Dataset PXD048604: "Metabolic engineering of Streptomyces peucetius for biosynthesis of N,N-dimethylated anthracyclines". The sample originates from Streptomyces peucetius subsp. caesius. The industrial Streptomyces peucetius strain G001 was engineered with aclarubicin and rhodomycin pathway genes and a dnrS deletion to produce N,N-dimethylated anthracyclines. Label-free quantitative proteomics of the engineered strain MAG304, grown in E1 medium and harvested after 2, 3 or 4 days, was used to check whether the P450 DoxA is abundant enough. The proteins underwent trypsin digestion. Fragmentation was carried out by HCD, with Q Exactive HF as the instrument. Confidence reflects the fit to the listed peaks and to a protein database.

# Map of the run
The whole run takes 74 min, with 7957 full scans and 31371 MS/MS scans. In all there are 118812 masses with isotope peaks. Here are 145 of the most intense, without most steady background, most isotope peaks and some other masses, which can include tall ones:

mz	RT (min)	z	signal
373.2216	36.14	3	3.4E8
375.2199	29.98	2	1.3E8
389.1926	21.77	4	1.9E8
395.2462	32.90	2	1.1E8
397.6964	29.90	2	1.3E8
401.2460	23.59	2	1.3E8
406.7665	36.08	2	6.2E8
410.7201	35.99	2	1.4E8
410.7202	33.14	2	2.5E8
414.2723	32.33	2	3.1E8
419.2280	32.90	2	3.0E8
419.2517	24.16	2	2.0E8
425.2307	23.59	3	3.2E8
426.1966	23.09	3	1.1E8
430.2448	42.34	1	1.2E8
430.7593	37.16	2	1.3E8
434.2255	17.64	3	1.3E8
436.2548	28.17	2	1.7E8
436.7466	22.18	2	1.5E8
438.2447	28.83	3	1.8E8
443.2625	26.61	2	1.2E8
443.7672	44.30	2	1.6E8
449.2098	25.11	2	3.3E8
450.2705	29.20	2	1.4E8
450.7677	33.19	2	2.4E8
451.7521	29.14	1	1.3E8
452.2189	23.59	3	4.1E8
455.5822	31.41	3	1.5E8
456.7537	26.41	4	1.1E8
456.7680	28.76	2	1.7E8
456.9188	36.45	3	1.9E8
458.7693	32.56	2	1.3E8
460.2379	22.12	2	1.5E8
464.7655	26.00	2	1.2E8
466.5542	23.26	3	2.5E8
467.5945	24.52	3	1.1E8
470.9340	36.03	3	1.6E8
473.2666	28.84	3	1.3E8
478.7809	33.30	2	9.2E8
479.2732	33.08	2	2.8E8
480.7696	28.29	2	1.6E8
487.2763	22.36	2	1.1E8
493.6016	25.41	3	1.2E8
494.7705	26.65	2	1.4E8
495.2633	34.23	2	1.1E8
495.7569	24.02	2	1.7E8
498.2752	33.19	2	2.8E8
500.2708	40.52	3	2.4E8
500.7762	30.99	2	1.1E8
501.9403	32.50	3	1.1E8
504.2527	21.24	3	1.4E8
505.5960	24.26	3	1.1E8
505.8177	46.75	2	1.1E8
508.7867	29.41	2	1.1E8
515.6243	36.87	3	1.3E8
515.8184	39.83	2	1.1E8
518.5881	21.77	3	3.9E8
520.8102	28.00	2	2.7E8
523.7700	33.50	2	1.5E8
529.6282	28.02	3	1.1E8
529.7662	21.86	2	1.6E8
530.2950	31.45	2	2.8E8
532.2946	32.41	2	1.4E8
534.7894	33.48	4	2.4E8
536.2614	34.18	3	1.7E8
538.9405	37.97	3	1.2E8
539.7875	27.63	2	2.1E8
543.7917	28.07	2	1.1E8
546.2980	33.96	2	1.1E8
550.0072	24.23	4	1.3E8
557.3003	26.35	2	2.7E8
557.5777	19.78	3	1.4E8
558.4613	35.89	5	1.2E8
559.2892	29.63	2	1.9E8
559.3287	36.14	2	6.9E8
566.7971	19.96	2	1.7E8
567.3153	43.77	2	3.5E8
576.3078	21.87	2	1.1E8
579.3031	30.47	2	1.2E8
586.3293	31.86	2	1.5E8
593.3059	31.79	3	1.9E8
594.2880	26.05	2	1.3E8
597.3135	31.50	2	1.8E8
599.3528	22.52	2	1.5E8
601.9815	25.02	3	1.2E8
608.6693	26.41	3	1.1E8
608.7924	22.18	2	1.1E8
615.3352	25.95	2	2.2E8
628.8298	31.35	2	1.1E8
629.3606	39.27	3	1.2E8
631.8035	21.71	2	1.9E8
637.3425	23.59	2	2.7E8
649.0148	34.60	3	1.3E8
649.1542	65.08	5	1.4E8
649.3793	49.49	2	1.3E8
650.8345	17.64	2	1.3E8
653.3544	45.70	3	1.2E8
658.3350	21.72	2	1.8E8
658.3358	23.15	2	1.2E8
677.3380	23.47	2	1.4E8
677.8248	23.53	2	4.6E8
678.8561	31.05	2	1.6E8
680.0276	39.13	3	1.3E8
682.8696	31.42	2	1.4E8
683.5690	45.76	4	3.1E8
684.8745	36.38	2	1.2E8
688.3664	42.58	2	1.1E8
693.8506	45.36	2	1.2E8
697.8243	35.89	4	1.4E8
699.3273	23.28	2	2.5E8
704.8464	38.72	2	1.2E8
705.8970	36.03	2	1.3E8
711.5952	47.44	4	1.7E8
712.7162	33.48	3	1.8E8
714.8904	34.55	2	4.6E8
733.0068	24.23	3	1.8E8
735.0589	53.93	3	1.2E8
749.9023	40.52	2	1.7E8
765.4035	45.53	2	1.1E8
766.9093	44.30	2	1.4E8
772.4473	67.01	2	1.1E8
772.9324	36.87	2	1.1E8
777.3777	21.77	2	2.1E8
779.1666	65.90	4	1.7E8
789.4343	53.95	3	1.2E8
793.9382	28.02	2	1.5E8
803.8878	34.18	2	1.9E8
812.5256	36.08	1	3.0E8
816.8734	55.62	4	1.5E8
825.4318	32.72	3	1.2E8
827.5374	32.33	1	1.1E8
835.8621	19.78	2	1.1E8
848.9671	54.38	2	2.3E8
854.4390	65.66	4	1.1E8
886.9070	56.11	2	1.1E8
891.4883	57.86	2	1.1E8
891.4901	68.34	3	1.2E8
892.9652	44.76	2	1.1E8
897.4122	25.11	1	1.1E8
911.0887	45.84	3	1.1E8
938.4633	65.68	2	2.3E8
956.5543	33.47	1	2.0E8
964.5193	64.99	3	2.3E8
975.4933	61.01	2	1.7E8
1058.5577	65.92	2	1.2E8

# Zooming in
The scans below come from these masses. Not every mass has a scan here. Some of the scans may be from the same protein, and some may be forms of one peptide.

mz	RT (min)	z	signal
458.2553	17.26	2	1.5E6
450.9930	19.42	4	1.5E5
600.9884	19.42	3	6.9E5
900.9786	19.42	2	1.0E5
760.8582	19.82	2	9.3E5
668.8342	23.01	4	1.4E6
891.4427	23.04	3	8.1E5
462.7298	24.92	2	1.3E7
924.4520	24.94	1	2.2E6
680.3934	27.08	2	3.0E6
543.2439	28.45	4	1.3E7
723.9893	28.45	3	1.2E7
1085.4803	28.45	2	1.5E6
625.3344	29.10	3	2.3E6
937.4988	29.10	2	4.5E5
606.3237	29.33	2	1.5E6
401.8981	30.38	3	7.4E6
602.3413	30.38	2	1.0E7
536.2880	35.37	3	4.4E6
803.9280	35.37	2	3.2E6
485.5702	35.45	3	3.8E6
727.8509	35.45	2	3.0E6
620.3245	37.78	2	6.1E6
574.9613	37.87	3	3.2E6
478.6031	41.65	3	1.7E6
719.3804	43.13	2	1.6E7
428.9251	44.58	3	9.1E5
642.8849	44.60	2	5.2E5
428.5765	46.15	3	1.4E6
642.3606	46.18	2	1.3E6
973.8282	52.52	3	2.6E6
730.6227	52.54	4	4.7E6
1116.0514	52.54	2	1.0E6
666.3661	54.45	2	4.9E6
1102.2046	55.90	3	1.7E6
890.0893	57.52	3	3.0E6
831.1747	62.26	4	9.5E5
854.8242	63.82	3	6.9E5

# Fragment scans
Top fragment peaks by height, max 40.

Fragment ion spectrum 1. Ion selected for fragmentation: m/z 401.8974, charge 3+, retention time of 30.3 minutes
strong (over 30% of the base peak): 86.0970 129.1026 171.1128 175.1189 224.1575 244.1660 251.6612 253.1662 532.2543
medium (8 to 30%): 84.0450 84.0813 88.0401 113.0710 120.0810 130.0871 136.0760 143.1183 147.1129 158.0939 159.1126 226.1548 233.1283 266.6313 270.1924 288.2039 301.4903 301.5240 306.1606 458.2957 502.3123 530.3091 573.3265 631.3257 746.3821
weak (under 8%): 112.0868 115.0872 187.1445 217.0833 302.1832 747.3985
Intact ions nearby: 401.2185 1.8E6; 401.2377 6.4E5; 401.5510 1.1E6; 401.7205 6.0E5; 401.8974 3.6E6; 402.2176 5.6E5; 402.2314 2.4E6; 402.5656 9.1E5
Interpretation: LRPYTDTLPK 0.99
Source protein: Phosphocholine cytidylyltransferase family protein (OGH68_32805, A0ABY6IFH6)
Identified fragments: y2 at 244.17, b2-NH3 at 253.17, imm(L/I) at 86.10, y1-H2O at 129.10, b3-H2O++ at 175.12, b4 at 530.31, y1 at 147.11, b2 at 270.19, imm(K-NH3) at 84.08, a4 at 502.31, y5 at 573.33, y1-NH3 at 130.09, y2-H2O at 226.15, imm(Y) at 136.08, y4 at 458.30, imm(D) at 88.04, b6 at 746.38, int. TD at 217.08, imm(R-NH3) at 112.09

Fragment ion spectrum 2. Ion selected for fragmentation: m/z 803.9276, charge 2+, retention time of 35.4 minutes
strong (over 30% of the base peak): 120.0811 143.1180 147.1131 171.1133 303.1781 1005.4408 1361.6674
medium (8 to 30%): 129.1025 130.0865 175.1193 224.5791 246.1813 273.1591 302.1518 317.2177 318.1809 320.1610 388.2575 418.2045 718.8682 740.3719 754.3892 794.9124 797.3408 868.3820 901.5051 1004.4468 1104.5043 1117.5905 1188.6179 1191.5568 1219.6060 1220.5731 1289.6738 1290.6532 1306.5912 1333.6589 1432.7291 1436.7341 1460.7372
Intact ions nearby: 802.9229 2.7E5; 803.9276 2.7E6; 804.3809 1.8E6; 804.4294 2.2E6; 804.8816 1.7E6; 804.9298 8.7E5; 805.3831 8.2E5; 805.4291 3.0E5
Interpretation: VAFTATDERVEAAVK 0.99
Source protein: Succinyldiaminopimelate transaminase (dapC, A0ABY6IBH6)
Identified fragments: imm(F) at 120.08, y1 at 147.11, b2 at 171.11, a2 at 143.12, b13 at 1361.67, y1-NH3 at 130.09, b12 at 1290.65, y1-H2O at 129.10, y13++ at 718.87, y8 at 901.51, y12 at 1289.67, y2 at 246.18, y11 at 1188.62, y10 at 1117.59, b14 at 1460.74, int. AFT-H2O at 302.15, b11 at 1219.61, y4 at 388.26, y13 at 1436.73, y14++ at 754.39, b3 at 318.18, y3 at 317.22, precursor-H2O++ at 794.91, int. AFT at 320.16

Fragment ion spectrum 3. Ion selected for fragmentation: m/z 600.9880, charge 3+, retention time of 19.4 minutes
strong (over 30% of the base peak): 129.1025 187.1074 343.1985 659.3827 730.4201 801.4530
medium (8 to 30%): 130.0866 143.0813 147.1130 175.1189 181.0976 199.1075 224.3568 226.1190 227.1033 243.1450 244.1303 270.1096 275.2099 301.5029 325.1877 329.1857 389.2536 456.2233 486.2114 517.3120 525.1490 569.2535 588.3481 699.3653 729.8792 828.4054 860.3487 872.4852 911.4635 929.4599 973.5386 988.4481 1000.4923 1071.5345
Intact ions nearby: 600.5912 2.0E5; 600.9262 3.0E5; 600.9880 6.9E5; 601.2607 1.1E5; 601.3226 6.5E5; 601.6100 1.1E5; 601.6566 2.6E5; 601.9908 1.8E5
Interpretation: KDVPTTGETAAAAAQNKK 0.99
Identified fragments: y1-H2O at 129.10, y7 at 730.42, b3 at 343.20, y8 at 801.45, y6 at 659.38, y5 at 588.35, b2-H2O at 226.12, b8 at 828.41, b2 at 244.13, b10 at 1000.49, b9 at 929.46, b2-NH3 at 227.10, b9-H2O at 911.46, y1 at 147.11, y9 at 872.49, y3 at 389.25, b7 at 699.37, y15++ at 729.88, int. NK at 243.15, int. AA at 143.08, y10 at 973.54, b11 at 1071.53, int. PT at 199.11, y1-NH3 at 130.09, int. PT-H2O at 181.10, b3-H2O at 325.19, y2 at 275.21, b9-H2O++ at 456.22, y4 at 517.31

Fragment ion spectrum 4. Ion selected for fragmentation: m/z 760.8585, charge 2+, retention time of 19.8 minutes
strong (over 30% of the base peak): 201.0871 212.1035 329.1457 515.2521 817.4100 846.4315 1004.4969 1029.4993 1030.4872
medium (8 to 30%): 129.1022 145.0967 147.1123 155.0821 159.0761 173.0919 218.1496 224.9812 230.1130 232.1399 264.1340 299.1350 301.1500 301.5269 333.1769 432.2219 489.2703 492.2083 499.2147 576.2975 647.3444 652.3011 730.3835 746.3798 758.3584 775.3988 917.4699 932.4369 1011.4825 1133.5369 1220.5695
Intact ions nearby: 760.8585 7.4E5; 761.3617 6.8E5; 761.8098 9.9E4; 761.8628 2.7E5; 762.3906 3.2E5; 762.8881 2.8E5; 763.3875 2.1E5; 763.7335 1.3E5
Interpretation: ATGASESAAQASGVDAK 0.90
Identified fragments: b3-H2O at 212.10, y9 at 846.43, y11 at 1004.50, y7 at 647.34, y10 at 917.47, y3 at 333.18, y13 at 1220.57, b2 at 173.09, y2 at 218.15, b3 at 230.11, y6 at 576.30, y1-H2O at 129.10, y12 at 1133.54, int. TG at 159.08, b2-H2O at 155.08, b4 at 301.15, y1 at 147.11, y8-NH3 at 758.36, y5 at 489.27, y8 at 775.40, b6-H2O at 499.21, a2 at 145.10

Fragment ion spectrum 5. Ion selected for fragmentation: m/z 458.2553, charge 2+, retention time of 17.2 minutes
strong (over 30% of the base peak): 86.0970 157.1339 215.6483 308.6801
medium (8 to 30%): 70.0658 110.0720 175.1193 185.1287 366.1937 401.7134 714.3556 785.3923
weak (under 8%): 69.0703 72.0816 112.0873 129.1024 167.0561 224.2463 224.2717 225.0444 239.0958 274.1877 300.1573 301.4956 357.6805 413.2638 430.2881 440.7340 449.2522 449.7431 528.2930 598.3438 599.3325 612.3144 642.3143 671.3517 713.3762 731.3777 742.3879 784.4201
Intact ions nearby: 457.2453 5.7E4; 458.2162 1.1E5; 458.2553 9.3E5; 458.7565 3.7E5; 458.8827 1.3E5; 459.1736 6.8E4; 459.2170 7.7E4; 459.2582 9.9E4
Interpretation: IADADRVR 0.90
Source protein: 2,3,4,5-tetrahydropyridine-2,6-dicarboxylate N-succinyltransferase (dapD, A0ABY6I6J4)
Identified fragments: y5++ at 308.68, imm(L/I) at 86.10, a2 at 157.13, y1 at 175.12, y7++ at 401.71, y6-NH3 at 714.36, b2 at 185.13, y6++ at 366.19, y7-NH3 at 785.39, y4-NH3 at 528.29, imm(V) at 72.08, b3 at 300.16, y5-NH3 at 599.33, y3-NH3 at 413.26, y2 at 274.19, b6 at 642.31, imm(R-NH3) at 112.09, y3 at 430.29, y6-H2O at 713.38, y6-NH3++ at 357.68, precursor-H2O++ at 449.25, precursor-NH3++ at 449.74, y6 at 731.38, y5-H2O at 598.34

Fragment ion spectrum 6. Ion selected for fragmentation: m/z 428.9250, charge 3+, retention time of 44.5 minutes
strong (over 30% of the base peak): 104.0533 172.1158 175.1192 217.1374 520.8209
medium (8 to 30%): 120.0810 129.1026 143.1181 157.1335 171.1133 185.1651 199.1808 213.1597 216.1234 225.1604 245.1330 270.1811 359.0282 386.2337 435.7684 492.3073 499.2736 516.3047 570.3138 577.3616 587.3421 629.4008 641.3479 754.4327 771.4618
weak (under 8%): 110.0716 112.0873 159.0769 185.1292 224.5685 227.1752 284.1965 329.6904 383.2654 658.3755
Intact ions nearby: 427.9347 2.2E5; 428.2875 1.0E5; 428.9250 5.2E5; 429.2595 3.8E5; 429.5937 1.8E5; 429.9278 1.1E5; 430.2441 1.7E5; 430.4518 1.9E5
Interpretation: MIGLVLAAGAGRR 0.99
Source protein: Phosphocholine cytidylyltransferase family protein (OGH68_32805, A0ABY6IFH6)
Identified fragments: a2 at 217.14, y11++ at 520.82, imm(M) at 104.05, y1 at 175.12, int. GLV at 270.18, y12++ at 577.36, int. IG-CO at 143.12, int. IG at 171.11, int. LV-CO at 185.17, y9++ at 435.77, int. LA-CO at 157.13, y7-NH3 at 641.35, y8++ at 386.23, int. LV at 213.16, y8-NH3 at 754.43, y5 at 516.30, b2 at 245.13, y6 at 587.34, y8 at 771.46, y5-NH3 at 499.27, y6-NH3 at 570.31, y10++ at 492.31, y7 at 658.38, imm(R-NH3) at 112.09, int. IGL at 284.20, y7++ at 329.69, int. LA at 185.13, int. IGLV at 383.27

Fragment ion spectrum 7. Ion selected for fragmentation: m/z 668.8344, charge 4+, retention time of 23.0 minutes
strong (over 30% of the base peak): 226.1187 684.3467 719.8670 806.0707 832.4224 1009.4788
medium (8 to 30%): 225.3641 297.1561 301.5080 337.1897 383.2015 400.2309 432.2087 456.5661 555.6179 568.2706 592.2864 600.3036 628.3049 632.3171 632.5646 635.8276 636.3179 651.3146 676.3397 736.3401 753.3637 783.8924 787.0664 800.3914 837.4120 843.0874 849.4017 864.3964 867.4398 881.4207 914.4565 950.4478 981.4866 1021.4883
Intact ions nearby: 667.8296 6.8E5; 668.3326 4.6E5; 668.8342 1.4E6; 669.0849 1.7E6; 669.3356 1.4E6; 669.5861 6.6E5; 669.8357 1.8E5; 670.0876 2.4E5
Interpretation: GAQGGGRPAEQPQAPAERPAQSMPQR 0.90
Identified fragments: y12++ at 684.35, y23+++ at 806.07, y15++ at 832.42, y13++ at 719.87, int. QP at 226.12, b11 at 1009.48, y8 at 914.46, b10 at 881.42, y14++ at 783.89, b10-NH3 at 864.40, int. PQA at 297.16, y12+++ at 456.57, y22+++ at 787.07, y3-NH3 at 383.20, int. PAEQPQ at 651.31, y11++ at 635.83, y3 at 400.23, a11 at 981.49, y10++ at 600.30, b10-H2O++ at 432.21

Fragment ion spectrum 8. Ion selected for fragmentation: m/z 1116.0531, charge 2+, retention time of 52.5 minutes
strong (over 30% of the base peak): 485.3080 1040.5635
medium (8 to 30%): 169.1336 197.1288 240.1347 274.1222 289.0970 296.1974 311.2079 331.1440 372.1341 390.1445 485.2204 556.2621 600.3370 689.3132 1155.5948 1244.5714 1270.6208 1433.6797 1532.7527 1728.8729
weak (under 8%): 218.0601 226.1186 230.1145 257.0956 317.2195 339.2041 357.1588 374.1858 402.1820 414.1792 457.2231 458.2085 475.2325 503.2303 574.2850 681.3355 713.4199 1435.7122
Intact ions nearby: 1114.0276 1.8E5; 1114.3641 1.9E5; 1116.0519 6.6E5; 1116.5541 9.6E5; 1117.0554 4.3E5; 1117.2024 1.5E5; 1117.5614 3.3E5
Interpretation: LC(cam)GATPVVYDDPTELDPAGLK 0.99
Source protein: Succinyldiaminopimelate transaminase (dapC, A0ABY6IBH6)
Identified fragments: y5 at 485.31, y10 at 1040.56, y13 at 1433.68, y16 at 1728.87, int. C(cam)GA at 289.10, int. PV at 197.13, b2 at 274.12, int. PVV at 296.20, b3 at 331.14, int. PV-CO at 169.13, y14 at 1532.75, y12 at 1270.62, b5-H2O at 485.22, y6 at 600.34, int. C(cam)GAT at 390.14, y11 at 1155.59, int. PVVYDD at 689.31, int. PTELD at 556.26, y3 at 317.22, b4 at 402.18, int. PAGL at 339.20, y7 at 713.42, int. C(cam)G at 218.06, int. PAG at 226.12, int. GAT at 230.11, b5 at 503.23, int. PVVYD at 574.29, a4 at 374.19, a5 at 475.23, b7-H2O at 681.34

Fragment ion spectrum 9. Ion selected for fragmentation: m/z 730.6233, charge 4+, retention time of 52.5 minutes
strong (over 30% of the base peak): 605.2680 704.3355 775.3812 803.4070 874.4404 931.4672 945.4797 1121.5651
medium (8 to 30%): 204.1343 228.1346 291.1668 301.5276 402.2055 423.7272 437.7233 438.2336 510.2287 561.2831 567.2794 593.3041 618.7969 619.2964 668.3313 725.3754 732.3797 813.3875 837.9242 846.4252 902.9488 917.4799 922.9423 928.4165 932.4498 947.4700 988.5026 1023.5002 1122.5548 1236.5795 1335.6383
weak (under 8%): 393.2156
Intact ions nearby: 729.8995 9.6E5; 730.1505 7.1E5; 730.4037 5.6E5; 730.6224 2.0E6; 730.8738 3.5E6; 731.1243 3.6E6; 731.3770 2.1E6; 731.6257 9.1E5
Interpretation: AFRDDVVAAIGNQNLVDVRSPDEFSGK 0.99
Identified fragments: b9 at 945.48, b6 at 704.34, b8 at 874.44, b7 at 803.41, b5 at 605.27, y17++ at 931.47, y10 at 1121.57, a9 at 917.48, y4 at 438.23, y2 at 204.13, y10++ at 561.28, y3 at 291.17, y11 at 1236.58, int. NL at 228.13, y12 at 1335.64, y5 at 567.28, y16++ at 902.95, y12++ at 668.33, y17-NH3++ at 922.94, b8++ at 437.72, y11++ M+1 at 619.30, y11++ at 618.80, b7++ at 402.21

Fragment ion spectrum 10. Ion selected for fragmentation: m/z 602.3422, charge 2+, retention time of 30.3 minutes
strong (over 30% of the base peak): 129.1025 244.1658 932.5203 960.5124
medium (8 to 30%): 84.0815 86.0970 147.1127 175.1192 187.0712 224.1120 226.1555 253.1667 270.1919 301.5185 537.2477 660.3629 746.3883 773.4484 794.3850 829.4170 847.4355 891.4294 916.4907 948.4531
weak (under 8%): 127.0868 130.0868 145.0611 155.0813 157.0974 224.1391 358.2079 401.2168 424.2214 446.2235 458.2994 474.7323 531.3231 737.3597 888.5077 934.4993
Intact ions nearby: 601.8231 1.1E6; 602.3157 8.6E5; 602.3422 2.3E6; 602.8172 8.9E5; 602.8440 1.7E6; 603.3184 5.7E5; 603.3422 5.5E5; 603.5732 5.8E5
The same neutral mass as scan 1, in a different charge state and at about the same time. Recurring here: scan 1's b2, b6, y1, y2 and y4.
Interpretation: LRPYTDTLPK 0.99
Source protein: Phosphocholine cytidylyltransferase family protein (OGH68_32805, A0ABY6IFH6)
Identified fragments: y2 at 244.17, y1-H2O at 129.10, a8 at 932.52, b8 at 960.51, b7 at 847.44, b6 at 746.39, imm(K-NH3) at 84.08, imm(L/I) at 86.10, y1 at 147.11, y2-H2O at 226.16, b2-NH3 at 253.17, b2 at 270.19, b7-H2O at 829.42, y8-H2O at 916.49, y8 at 934.50, y1-NH3 at 130.09, b7++ at 424.22, y4 at 458.30

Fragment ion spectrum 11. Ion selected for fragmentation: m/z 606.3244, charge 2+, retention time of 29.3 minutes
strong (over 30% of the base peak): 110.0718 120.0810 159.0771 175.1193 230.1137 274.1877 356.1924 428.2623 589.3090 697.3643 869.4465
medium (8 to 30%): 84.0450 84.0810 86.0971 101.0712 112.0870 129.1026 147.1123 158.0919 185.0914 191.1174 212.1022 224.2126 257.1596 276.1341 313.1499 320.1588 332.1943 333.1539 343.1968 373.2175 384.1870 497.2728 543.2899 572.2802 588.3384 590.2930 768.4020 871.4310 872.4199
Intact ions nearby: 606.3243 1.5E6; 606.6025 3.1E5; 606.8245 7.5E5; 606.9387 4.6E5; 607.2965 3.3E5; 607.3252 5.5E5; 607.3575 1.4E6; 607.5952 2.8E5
Interpretation: TGALTAPGN(deam)GPVR 0.99
Identified fragments: y4 at 428.26, y1 at 175.12, y7 at 697.36, b3 at 230.11, y9 at 869.45, y2 at 274.19, b2 at 159.08, imm(L/I) at 86.10, y8 at 768.40, y5 at 543.29, b6-H2O at 497.27, b3-H2O at 212.10, b4 at 343.20, y2-NH3 at 257.16, imm(R-NH3) at 112.09, y1-NH3 at 158.09

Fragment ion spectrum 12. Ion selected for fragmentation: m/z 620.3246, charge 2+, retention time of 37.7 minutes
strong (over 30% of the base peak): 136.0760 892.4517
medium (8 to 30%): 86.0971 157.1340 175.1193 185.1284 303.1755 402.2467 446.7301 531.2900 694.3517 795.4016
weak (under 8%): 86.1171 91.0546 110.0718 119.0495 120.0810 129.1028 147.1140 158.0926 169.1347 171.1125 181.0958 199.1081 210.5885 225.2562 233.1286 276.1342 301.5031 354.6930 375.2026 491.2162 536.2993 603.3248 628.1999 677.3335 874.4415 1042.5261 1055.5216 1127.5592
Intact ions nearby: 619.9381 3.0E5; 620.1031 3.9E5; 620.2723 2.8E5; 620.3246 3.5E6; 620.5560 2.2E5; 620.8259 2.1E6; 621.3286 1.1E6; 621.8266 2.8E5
Interpretation: LAYPTYEVGAR 0.99
Source protein: Succinyldiaminopimelate transaminase (dapC, A0ABY6IBH6)
Identified fragments: imm(Y) at 136.08, y8 at 892.45, y7 at 795.40, y8++ at 446.73, b2 at 185.13, y6 at 694.35, imm(L/I) at 86.10, y1 at 175.12, a2 at 157.13, y4 at 402.25, y3 at 303.18, y5 at 531.29, int. PT-CO at 171.11, int. PT at 199.11, y8-H2O at 874.44, y1-NH3 at 158.09, y9 at 1055.52, int. PTYE at 491.22, int. PT-H2O at 181.10

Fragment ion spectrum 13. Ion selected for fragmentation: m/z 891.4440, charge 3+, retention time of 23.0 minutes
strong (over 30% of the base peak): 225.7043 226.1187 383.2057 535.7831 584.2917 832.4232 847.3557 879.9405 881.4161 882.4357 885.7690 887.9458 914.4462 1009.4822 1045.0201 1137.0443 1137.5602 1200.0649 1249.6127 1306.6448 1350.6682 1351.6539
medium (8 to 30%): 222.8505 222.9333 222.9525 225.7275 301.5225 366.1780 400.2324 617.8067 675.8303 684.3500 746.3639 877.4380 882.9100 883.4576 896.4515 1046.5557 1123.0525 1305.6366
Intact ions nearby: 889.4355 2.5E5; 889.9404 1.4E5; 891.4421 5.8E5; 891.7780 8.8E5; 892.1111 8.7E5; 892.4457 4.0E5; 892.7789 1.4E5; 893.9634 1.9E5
Same neutral mass as scan 7, in a different charge state and at about the same time. Recurring here: scan 7's b10, b11, y3, y8, y12++ and y15++.
Interpretation: GAQGGGRPAEQPQAPAERPAQSMPQR 0.90
Identified fragments: y8 at 914.45, precursor-NH3+++ at 885.77, b10 at 881.42, y19++ at 1045.02, y9++ at 535.78, b7 at 584.29, y3-NH3 at 383.21, int. QP at 226.12, b11 at 1009.48, y15++ at 832.42, b25++ at 1249.61, b23++ at 1137.04, b14 M+1 at 1306.64, b18++ at 879.94, y16-NH3++ at 887.95, y12-NH3 at 1350.67, y3 at 400.23, b14 at 1305.64, y12++ at 684.35, y16++ at 896.45, y12-NH3++ at 675.83, y6 at 746.36, b13++ at 617.81

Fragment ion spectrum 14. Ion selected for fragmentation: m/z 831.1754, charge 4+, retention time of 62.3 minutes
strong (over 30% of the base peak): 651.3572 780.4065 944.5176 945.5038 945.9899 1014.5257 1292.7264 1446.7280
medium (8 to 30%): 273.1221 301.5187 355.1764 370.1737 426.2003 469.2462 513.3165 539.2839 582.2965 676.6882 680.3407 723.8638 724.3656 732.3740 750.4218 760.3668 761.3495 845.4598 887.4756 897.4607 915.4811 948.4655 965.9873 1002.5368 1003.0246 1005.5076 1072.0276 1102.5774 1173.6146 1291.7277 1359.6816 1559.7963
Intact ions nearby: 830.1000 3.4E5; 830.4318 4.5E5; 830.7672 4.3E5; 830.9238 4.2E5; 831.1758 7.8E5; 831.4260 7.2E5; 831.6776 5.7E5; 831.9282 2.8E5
Interpretation: no peptide assigned

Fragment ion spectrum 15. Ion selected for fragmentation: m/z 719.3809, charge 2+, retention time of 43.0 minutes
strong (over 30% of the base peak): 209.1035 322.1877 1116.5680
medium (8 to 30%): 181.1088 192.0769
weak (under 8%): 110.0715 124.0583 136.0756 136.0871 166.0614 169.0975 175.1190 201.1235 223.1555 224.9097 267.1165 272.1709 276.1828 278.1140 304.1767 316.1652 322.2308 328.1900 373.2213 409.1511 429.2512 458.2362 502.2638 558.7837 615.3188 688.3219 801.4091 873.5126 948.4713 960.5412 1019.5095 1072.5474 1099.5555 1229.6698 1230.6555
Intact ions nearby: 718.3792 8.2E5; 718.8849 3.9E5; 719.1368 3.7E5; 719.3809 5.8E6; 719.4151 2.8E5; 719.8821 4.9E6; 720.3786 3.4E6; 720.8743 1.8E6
Interpretation: AHIPAFLADETPR 0.99
Identified fragments: b2 at 209.10, y10 at 1116.57, b3 at 322.19, a2 at 181.11, y4 at 502.26, y1 at 175.12, b3-H2O at 304.18, imm(H) at 110.07, y11 at 1229.67, y2 at 272.17, y8 at 948.47, y6 at 688.32, y9 at 1019.51, y7 at 801.41, int. PAF at 316.17, int. PA at 169.10, y3 at 373.22, y11++ at 615.32, y10-NH3 at 1099.56, int. IPAF at 429.25, y10++ at 558.78

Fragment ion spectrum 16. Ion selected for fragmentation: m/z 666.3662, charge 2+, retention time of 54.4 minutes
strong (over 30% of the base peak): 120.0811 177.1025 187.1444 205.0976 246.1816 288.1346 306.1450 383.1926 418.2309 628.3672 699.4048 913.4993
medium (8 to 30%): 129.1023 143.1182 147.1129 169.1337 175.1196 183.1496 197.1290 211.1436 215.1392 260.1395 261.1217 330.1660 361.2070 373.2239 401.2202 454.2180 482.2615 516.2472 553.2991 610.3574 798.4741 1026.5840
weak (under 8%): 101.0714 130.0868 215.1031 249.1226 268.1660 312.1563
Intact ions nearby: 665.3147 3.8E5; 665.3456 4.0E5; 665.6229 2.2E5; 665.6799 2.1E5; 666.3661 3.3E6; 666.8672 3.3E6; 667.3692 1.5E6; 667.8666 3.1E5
Interpretation: GFTIDVAPIGDVK 0.99
Source protein: Phosphocholine cytidylyltransferase family protein (OGH68_32805, A0ABY6IFH6)
Identified fragments: y6 at 628.37, a2 at 177.10, b3-H2O at 288.13, y9 at 913.50, int. TI-CO at 187.14, imm(F) at 120.08, y7 at 699.40, int. DVAP at 383.19, b3 at 306.15, b2 at 205.10, y2 at 246.18, y4 at 418.23, y8 at 798.47, int. TID at 330.17, int. PIGDV at 482.26, y1 at 147.11, y10 at 1026.58, int. TI at 215.14, y1-H2O at 129.10, int. PI-CO at 183.15, int. PI at 211.14, int. TI-H2O at 197.13, b5-H2O at 516.25, y3 at 361.21, b4-H2O at 401.22, y6-H2O at 610.36, int. DV at 215.10, int. TID-H2O at 312.16, int. VAP at 268.17, y1-NH3 at 130.09, int. FT at 249.12

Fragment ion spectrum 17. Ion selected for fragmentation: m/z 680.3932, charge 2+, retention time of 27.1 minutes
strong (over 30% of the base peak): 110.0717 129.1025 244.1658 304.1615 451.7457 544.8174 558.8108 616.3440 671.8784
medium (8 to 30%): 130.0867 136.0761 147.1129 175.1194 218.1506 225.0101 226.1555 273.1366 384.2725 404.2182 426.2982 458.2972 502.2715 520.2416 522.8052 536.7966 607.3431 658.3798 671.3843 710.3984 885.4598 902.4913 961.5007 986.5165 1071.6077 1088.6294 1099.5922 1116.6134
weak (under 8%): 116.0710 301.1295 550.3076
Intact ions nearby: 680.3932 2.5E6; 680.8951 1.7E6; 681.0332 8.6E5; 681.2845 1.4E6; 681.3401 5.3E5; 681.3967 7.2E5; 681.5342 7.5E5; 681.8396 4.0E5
Relative to scan 1, the neutral mass is about 156.10 Da heavier. Recurring here: scan 1's y1, y2 and y4. Moved by the same mass: scan 1's b2 to 426.30 (b3 here), b6 to 902.49 (b7 here).
Interpretation: RLRPYTDTLPK 0.99
Source protein: Phosphocholine cytidylyltransferase family protein (OGH68_32805, A0ABY6IFH6)
Identified fragments: y2 at 244.17, b7++ at 451.75, precursor-NH3++ at 671.88, y1-H2O at 129.10, b9++ at 558.81, y2-H2O at 226.16, precursor-H2O++ at 671.38, b8++ at 502.27, y1 at 147.11, b9-NH3 at 1099.59, y4 at 458.30, b7-NH3 at 885.46, b9 at 1116.61, y9-H2O++ at 536.80, imm(Y) at 136.08, b10++ at 607.34, a9 at 1088.63, b3 at 426.30, b7 at 902.49, b8-NH3 at 986.52, y1-NH3 at 130.09, b9-NH3++ at 550.31

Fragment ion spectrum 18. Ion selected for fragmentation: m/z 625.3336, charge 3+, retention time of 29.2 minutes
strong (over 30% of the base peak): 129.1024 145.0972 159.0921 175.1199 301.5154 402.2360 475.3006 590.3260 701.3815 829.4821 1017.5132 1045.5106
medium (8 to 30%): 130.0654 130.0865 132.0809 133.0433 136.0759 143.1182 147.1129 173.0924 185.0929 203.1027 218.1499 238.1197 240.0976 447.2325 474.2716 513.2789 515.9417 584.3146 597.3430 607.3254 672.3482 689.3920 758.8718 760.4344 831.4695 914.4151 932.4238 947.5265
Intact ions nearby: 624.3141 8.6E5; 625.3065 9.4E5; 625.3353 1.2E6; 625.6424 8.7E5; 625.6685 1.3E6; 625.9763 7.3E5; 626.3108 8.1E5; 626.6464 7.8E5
Interpretation: RGGIEAC(cam)TSIKEVAPSAK 0.90
Source protein: Response regulator transcription factor (OGH68_13655, A0ABY6I9J6)
Identified fragments: y1-H2O at 129.10, y4 at 402.24, b10 at 1045.51, y8 at 829.48, a10 at 1017.51, y7 at 701.38, y1 at 147.11, y13-H2O++ at 672.35, b6 at 584.31, y1-NH3 at 130.09, imm(C(cam)) at 133.04, b5 at 513.28, b9 at 932.42, y2 at 218.15, b9-H2O at 914.42

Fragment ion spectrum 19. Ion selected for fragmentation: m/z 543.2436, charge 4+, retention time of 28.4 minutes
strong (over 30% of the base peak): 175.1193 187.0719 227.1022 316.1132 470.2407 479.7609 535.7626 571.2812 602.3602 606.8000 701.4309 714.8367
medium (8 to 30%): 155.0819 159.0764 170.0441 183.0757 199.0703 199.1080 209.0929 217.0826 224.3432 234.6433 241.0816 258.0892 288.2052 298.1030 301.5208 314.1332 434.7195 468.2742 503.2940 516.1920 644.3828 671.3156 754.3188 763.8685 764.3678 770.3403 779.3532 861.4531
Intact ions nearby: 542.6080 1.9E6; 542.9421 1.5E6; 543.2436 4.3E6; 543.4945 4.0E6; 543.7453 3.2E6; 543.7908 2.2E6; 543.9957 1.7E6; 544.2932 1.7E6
Interpretation: EAGEEPESEAAMAAAEEHRR 0.99
Identified fragments: y11++ at 606.80, y1 at 175.12, int. GE at 187.07, y10++ at 571.28, y13++ at 714.84, y9++ at 535.76, y8++ at 470.24, int. EP at 227.10, int. GEE at 316.11, b2-H2O at 183.08, int. EP-CO at 199.11, y12++ at 671.32, int. GE-CO at 159.08, int. ES-H2O at 199.07, int. GEE-H2O at 298.10, y7++ at 434.72, y14-H2O++ at 770.34, y14++ at 779.35, b5 at 516.19, y3 at 468.27, int. EP-H2O at 209.09, int. PES at 314.13, y3++ at 234.64, int. ES at 217.08

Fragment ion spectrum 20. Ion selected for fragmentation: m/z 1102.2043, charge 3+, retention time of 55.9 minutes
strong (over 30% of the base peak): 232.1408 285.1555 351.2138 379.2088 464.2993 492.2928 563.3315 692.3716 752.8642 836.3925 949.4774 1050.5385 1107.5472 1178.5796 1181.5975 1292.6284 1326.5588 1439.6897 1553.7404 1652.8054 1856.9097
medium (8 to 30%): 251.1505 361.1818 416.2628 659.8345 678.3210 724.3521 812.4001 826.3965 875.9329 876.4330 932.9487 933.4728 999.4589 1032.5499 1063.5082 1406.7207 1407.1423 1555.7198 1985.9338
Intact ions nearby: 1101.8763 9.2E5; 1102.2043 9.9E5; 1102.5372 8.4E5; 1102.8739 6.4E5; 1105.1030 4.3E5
Interpretation: LGAHLAEGTTVMHEGFVNFNAGTLGTSMVEGR via the M+1 peak 0.99
Source protein: 2,3,4,5-tetrahydropyridine-2,6-dicarboxylate N-succinyltransferase (dapD, A0ABY6I6J4)
Identified fragments: b5 at 492.29, b4 at 379.21, y11 at 1107.55, y8 at 836.39, a4 at 351.21, y15 at 1553.74, a5 at 464.30, y12 at 1178.58, y13 at 1292.63, b6 at 563.33, y18 at 1856.91, y9 at 949.48, b12 at 1181.60, y14 at 1439.69, y2 at 232.14, b7 at 692.37, b15++ at 752.86, y16 at 1652.81, b16++ at 826.40, b10-H2O at 933.47, b14++ at 724.35, b18++ at 932.95, int. HL at 251.15, y6 at 678.32, y3 at 361.18, b17++ M+1 at 876.43, y19 at 1985.93, b11-H2O at 1032.55, b17++ at 875.93, b13++ at 659.83, b20++ at 1063.51

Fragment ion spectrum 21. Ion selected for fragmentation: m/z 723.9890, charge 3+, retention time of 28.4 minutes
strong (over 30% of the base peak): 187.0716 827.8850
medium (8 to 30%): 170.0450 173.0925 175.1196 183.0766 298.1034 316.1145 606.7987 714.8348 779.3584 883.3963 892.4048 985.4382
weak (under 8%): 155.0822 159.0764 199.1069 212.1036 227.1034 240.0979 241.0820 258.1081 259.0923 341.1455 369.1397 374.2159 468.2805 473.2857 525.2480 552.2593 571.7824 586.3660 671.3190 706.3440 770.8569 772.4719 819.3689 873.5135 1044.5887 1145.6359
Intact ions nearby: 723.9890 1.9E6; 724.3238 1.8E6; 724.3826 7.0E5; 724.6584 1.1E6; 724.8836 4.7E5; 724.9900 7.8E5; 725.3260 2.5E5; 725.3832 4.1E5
Same neutral mass as scan 19, at another charge and at about the same time. Shared peaks include scan 19's y1, y3, y11++, y12++, y13++ and y14++.
Interpretation: EAGEEPESEAAMAAAEEHRR 0.99
Identified fragments: y15++ at 827.89, int. GE at 187.07, y13++ at 714.83, y1 at 175.12, b2-H2O at 183.08, y18++ at 985.44, y16++ at 892.40, y11++ at 606.80, int. GEE at 316.11, y16-H2O++ at 883.40, a2 at 173.09, int. GEE-H2O at 298.10, y14++ at 779.36, int. EE-H2O at 241.08, int. EE at 259.09, y12++ at 671.32, int. EP at 227.10, y15-NH3++ at 819.37, int. GE-CO at 159.08, y3 at 468.28, int. EP-CO at 199.11, b3 at 258.11, b4-H2O at 369.14, b3-H2O at 240.10

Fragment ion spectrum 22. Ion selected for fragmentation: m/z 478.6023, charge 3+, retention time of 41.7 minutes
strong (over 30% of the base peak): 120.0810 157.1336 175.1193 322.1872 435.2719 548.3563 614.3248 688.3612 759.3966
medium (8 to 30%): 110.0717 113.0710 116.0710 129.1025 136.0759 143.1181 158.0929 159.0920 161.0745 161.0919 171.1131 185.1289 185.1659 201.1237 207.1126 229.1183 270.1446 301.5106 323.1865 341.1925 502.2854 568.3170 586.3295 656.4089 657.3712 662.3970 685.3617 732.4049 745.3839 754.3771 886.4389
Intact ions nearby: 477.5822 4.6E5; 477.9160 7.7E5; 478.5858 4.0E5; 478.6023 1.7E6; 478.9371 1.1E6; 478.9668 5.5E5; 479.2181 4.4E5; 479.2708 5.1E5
Interpretation: ARELSGASNILFR 0.99
Source protein: 2,3,4,5-tetrahydropyridine-2,6-dicarboxylate N-succinyltransferase (dapD, A0ABY6I6J4)
Identified fragments: y3 at 435.27, y1 at 175.12, imm(F) at 120.08, y2 at 322.19, b6 at 614.32, y4 at 548.36, a7 at 657.37, b9 at 886.44, b7 at 685.36, y5 at 662.40, int. LS at 201.12, y6-NH3 at 732.40, y1-NH3 at 158.09, a6 at 586.33, y5-NH3++ at 323.19, b8-H2O at 754.38

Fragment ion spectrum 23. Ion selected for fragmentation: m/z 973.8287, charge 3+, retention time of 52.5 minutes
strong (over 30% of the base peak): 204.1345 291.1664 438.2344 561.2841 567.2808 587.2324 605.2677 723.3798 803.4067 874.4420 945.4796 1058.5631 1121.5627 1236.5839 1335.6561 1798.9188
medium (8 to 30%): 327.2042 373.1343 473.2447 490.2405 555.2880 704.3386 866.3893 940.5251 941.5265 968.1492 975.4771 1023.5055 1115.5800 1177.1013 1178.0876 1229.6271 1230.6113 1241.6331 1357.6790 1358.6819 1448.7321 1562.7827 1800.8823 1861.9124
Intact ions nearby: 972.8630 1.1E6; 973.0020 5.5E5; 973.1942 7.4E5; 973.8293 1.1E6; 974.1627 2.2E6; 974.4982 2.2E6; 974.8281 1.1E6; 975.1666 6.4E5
The same neutral mass as scan 9, in a different charge state and at about the same time. Recurring here: scan 9's y2, y3, y4, y5, y10, y10++, y11 and y12.
Interpretation: AFRDDVVAAIGNQNLVDVRSPDEFSGK 0.99
Identified fragments: b9 at 945.48, y10++ at 561.28, y3 at 291.17, b17 at 1798.92, b10 at 1058.56, y2 at 204.13, y10 at 1121.56, b5 at 605.27, b8 at 874.44, b7 at 803.41, y4 at 438.23, y11 at 1236.58, y5 at 567.28, y12 at 1335.66, b22++ at 1177.10, b11 at 1115.58, b6 at 704.34, y14 at 1562.78, b12 at 1229.63, y8 at 866.39, b25++ at 1358.68, b23++ at 1241.63, b4 at 490.24, y13 at 1448.73, precursor-NH3+++ at 968.15, int. NLV at 327.20, b13 at 1357.68, y17 at 1861.91, b9++ at 473.24, y19++ at 1023.51

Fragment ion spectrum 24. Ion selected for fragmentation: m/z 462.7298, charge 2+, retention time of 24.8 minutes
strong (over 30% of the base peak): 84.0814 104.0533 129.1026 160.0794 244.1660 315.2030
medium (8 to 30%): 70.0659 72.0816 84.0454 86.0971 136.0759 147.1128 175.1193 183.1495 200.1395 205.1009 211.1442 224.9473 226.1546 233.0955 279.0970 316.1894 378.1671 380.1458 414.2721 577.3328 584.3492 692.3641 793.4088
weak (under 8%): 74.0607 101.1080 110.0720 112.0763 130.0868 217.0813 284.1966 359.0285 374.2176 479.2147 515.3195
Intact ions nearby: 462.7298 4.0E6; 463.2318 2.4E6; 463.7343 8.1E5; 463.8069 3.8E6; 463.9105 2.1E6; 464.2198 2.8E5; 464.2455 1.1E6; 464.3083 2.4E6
Interpretation: MTDYVAPK 0.99
Source protein: 2,3,4,5-tetrahydropyridine-2,6-dicarboxylate N-succinyltransferase (dapD, A0ABY6I6J4)
Identified fragments: imm(M) at 104.05, y2 at 244.17, y1-H2O at 129.10, imm(K-NH3) at 84.08, y3 at 315.20, imm(P) at 70.07, a2 at 205.10, imm(Y) at 136.08, y1 at 147.11, y2-H2O at 226.15, y6 at 692.36, b2 at 233.10, y7 at 793.41, int. TDY at 380.15, y4 at 414.27, imm(V) at 72.08, int. DYV at 378.17, int. DY at 279.10, y5 at 577.33, int. TDYV at 479.21, imm(K) at 101.11, y1-NH3 at 130.09, int. TD at 217.08, imm(T) at 74.06

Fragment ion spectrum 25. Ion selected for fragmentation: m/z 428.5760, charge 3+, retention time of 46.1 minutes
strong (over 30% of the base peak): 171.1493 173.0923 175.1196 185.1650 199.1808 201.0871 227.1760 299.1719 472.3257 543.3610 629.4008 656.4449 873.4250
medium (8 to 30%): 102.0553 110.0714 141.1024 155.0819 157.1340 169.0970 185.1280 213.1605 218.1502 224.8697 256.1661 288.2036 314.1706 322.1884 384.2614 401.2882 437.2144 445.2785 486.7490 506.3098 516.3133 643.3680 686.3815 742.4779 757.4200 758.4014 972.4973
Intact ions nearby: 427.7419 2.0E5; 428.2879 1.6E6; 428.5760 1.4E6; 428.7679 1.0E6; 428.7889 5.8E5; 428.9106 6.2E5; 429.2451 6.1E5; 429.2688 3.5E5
Interpretation: VLVVDDHALFR 0.99
Source protein: Response regulator transcription factor (OGH68_13655, A0ABY6I9J6)
Identified fragments: a2 at 185.17, y1 at 175.12, y7 at 873.43, y5 at 643.37, y4 at 506.31, b2 at 213.16, y8++ at 486.75, y6 at 758.40, y2 at 322.19, imm(H) at 110.07, y7++ at 437.21, y8 at 972.50
Probable second peptide in the scan: AELAALLR/2 at m/z 428.77, with b2 at 201.09, y2 at 288.20, b3 at 314.17, y3 at 401.29, y4 at 472.33, y5 at 543.36, y6 at 656.44

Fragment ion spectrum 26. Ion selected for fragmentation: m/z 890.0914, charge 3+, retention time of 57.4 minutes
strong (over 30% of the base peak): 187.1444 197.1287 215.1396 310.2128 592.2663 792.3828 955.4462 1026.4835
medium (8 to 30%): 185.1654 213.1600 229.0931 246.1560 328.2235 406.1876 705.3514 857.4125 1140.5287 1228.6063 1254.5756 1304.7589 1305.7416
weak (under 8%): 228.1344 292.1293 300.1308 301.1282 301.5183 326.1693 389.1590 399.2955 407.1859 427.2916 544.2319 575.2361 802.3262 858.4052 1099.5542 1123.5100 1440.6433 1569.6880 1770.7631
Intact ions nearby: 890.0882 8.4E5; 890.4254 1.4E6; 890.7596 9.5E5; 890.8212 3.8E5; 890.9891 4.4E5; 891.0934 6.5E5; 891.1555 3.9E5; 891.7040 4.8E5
Interpretation: LTLVDNDKAEEWNNAYSLWC(cam)AR 0.99
Source protein: Phosphocholine cytidylyltransferase family protein (OGH68_32805, A0ABY6IFH6)
Identified fragments: y7 at 955.45, y6 at 792.38, b3-H2O at 310.21, y4 at 592.27, a2 at 187.14, y8 at 1026.48, b2 at 215.14, b2-H2O at 197.13, y3 at 406.19, y5 at 705.35, int. LV-CO at 185.17, y9 at 1140.53, int. LV at 213.16, b15++ at 857.41, y10 at 1254.58, b11 at 1228.61, b3 at 328.22, y2 at 246.16, int. NN at 229.09, y4-NH3 at 575.24, y11 at 1440.64, y3-NH3 at 389.16, a4 at 399.30, int. WN at 301.13, int. NNA at 300.13, b4 at 427.29, b10 at 1099.55, y12 at 1569.69, y9-NH3 at 1123.51

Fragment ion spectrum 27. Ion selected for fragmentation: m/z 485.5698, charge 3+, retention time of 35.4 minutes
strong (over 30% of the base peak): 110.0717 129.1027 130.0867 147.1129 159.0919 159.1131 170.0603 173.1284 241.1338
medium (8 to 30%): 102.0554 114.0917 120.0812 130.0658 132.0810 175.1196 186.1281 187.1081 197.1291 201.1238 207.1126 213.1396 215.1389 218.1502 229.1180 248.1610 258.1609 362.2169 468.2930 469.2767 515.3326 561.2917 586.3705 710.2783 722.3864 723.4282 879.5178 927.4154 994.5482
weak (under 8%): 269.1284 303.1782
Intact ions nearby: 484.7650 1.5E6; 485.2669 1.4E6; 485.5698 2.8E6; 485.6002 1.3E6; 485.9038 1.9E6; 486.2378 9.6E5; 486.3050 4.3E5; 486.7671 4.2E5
Interpretation: WVEIDNHDDLAK 0.90
Source protein: Phosphocholine cytidylyltransferase family protein (OGH68_32805, A0ABY6IFH6)
Identified fragments: y1-H2O at 129.10, imm(W) at 159.09, y1 at 147.11, imm(H) at 110.07, y1-NH3 at 130.09, a2 at 258.16, y2-NH3 at 201.12, y2 at 218.15, imm(E) at 102.06, y5 at 561.29, y8 at 927.42

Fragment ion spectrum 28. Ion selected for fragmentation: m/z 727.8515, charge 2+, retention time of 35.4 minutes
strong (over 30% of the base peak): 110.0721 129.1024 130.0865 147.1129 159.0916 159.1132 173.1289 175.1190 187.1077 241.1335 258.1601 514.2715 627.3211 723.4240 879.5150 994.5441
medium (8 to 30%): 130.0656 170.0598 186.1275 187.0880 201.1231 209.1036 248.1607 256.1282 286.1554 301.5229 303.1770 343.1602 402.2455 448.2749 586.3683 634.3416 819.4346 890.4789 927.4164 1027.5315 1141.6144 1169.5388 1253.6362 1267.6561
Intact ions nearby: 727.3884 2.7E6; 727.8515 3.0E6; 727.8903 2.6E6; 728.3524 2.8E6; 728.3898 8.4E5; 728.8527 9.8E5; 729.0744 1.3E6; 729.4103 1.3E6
Interpretation: WVEIDNHDDLAK 0.90
Source protein: Phosphocholine cytidylyltransferase family protein (OGH68_32805, A0ABY6IFH6)
Identified fragments: a2 at 258.16, y1-H2O at 129.10, imm(H) at 110.07, y1 at 147.11, imm(W) at 159.09, y1-NH3 at 130.09, y10 at 1169.54, b2 at 286.16, y8 at 927.42, y2-NH3 at 201.12, int. IDN at 343.16

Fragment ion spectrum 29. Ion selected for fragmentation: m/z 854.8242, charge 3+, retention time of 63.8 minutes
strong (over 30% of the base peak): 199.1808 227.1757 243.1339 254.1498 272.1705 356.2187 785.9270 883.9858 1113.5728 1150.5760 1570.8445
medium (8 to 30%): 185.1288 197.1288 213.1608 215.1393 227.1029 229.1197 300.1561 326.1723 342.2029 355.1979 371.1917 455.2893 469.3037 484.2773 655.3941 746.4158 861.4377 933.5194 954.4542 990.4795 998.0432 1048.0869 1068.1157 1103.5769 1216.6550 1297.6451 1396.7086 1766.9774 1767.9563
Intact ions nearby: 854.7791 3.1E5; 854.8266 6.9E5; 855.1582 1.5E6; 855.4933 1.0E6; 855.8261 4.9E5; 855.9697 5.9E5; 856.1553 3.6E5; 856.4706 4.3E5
Interpretation: LLELVEVPVPEKLLEDEVNTRK 0.99
Identified fragments: y13++ at 785.93, a2 at 199.18, b2 at 227.18, b3 at 356.22, y15++ at 883.99, y13 at 1570.84, int. LE at 243.13, int. VE at 229.12, int. ELV at 342.20, y6 at 746.42, int. VP at 197.13, y15 at 1766.98, int. PEK at 355.20, y9 at 1103.58, b4 at 469.30, int. LELV at 455.29, int. LE-CO at 215.14, int. PE at 227.10, y10 at 1216.66, y16++ at 933.52, int. LV at 213.16, y8 at 990.48, y7 at 861.44, y17++ at 998.04, int. EVP at 326.17

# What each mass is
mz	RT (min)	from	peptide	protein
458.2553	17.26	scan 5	IADADRVR	dapD
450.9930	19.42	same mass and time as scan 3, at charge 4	KDVPTTGETAAAAAQNKK	-
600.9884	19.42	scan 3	KDVPTTGETAAAAAQNKK	-
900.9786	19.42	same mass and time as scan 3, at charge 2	KDVPTTGETAAAAAQNKK	-
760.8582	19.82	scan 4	ATGASESAAQASGVDAK	-
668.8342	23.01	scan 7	GAQGGGRPAEQPQAPAERPAQSMPQR	-
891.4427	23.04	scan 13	GAQGGGRPAEQPQAPAERPAQSMPQR	-
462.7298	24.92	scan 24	MTDYVAPK	dapD
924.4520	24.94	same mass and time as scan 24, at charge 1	MTDYVAPK	dapD
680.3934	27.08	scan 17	RLRPYTDTLPK	Phosphocholine cytidylyltransferase family protein (A0ABY6IFH6)
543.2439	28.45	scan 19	EAGEEPESEAAMAAAEEHRR	-
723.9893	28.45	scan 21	EAGEEPESEAAMAAAEEHRR	-
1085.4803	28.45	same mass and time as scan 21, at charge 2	EAGEEPESEAAMAAAEEHRR	-
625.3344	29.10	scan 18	RGGIEAC(cam)TSIKEVAPSAK	Response regulator transcription factor (A0ABY6I9J6)
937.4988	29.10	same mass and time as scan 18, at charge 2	RGGIEAC(cam)TSIKEVAPSAK	Response regulator transcription factor (A0ABY6I9J6)
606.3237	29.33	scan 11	TGALTAPGN(deam)GPVR	-
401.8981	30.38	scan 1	LRPYTDTLPK	Phosphocholine cytidylyltransferase family protein (A0ABY6IFH6)
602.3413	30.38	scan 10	LRPYTDTLPK	Phosphocholine cytidylyltransferase family protein (A0ABY6IFH6)
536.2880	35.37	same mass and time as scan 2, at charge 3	VAFTATDERVEAAVK	dapC
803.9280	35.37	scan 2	VAFTATDERVEAAVK	dapC
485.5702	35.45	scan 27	WVEIDNHDDLAK	Phosphocholine cytidylyltransferase family protein (A0ABY6IFH6)
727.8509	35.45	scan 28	WVEIDNHDDLAK	Phosphocholine cytidylyltransferase family protein (A0ABY6IFH6)
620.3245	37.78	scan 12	LAYPTYEVGAR	dapC
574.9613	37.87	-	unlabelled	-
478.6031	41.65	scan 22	ARELSGASNILFR	dapD
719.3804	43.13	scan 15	AHIPAFLADETPR	-
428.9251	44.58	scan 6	MIGLVLAAGAGRR	Phosphocholine cytidylyltransferase family protein (A0ABY6IFH6)
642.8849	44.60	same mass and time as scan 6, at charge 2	MIGLVLAAGAGRR	Phosphocholine cytidylyltransferase family protein (A0ABY6IFH6)
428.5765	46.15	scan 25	VLVVDDHALFR	Response regulator transcription factor (A0ABY6I9J6)
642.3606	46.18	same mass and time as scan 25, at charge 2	VLVVDDHALFR	Response regulator transcription factor (A0ABY6I9J6)
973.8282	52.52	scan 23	AFRDDVVAAIGNQNLVDVRSPDEFSGK	-
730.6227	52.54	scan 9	AFRDDVVAAIGNQNLVDVRSPDEFSGK	-
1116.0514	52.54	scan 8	LC(cam)GATPVVYDDPTELDPAGLK	dapC
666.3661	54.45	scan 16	GFTIDVAPIGDVK	Phosphocholine cytidylyltransferase family protein (A0ABY6IFH6)
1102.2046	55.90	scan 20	LGAHLAEGTTVMHEGFVNFNAGTLGTSMVEGR via the M+1 peak	dapD
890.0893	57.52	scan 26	LTLVDNDKAEEWNNAYSLWC(cam)AR	Phosphocholine cytidylyltransferase family protein (A0ABY6IFH6)
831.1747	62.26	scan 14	unlabelled	-
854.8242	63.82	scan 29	LLELVEVPVPEKLLEDEVNTRK	-

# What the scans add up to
- Scans 1, 6, 10, 16, 17, 26, 27 and 28: 6 peptides of Phosphocholine cytidylyltransferase family protein (OGH68_32805, A0ABY6IFH6). These scans cover residues 1-23, 81-102 and 218-242 of its 250 residues.
- Scans 2, 8 and 12: 3 peptides of Succinyldiaminopimelate transaminase (dapC, A0ABY6IBH6). These scans cover residues 120-151 and 347-361 of its 368 residues.
- Scans 5, 20, 22 and 24: 4 peptides of 2,3,4,5-tetrahydropyridine-2,6-dicarboxylate N-succinyltransferase (dapD, A0ABY6I6J4). These scans cover residues 163-170, 174-213 and 290-302 of its 330 residues.
- Scans 18 and 25: 2 peptides of Response regulator transcription factor (OGH68_13655, A0ABY6I9J6). These scans cover residues 40-50 and 96-113 of its 254 residues.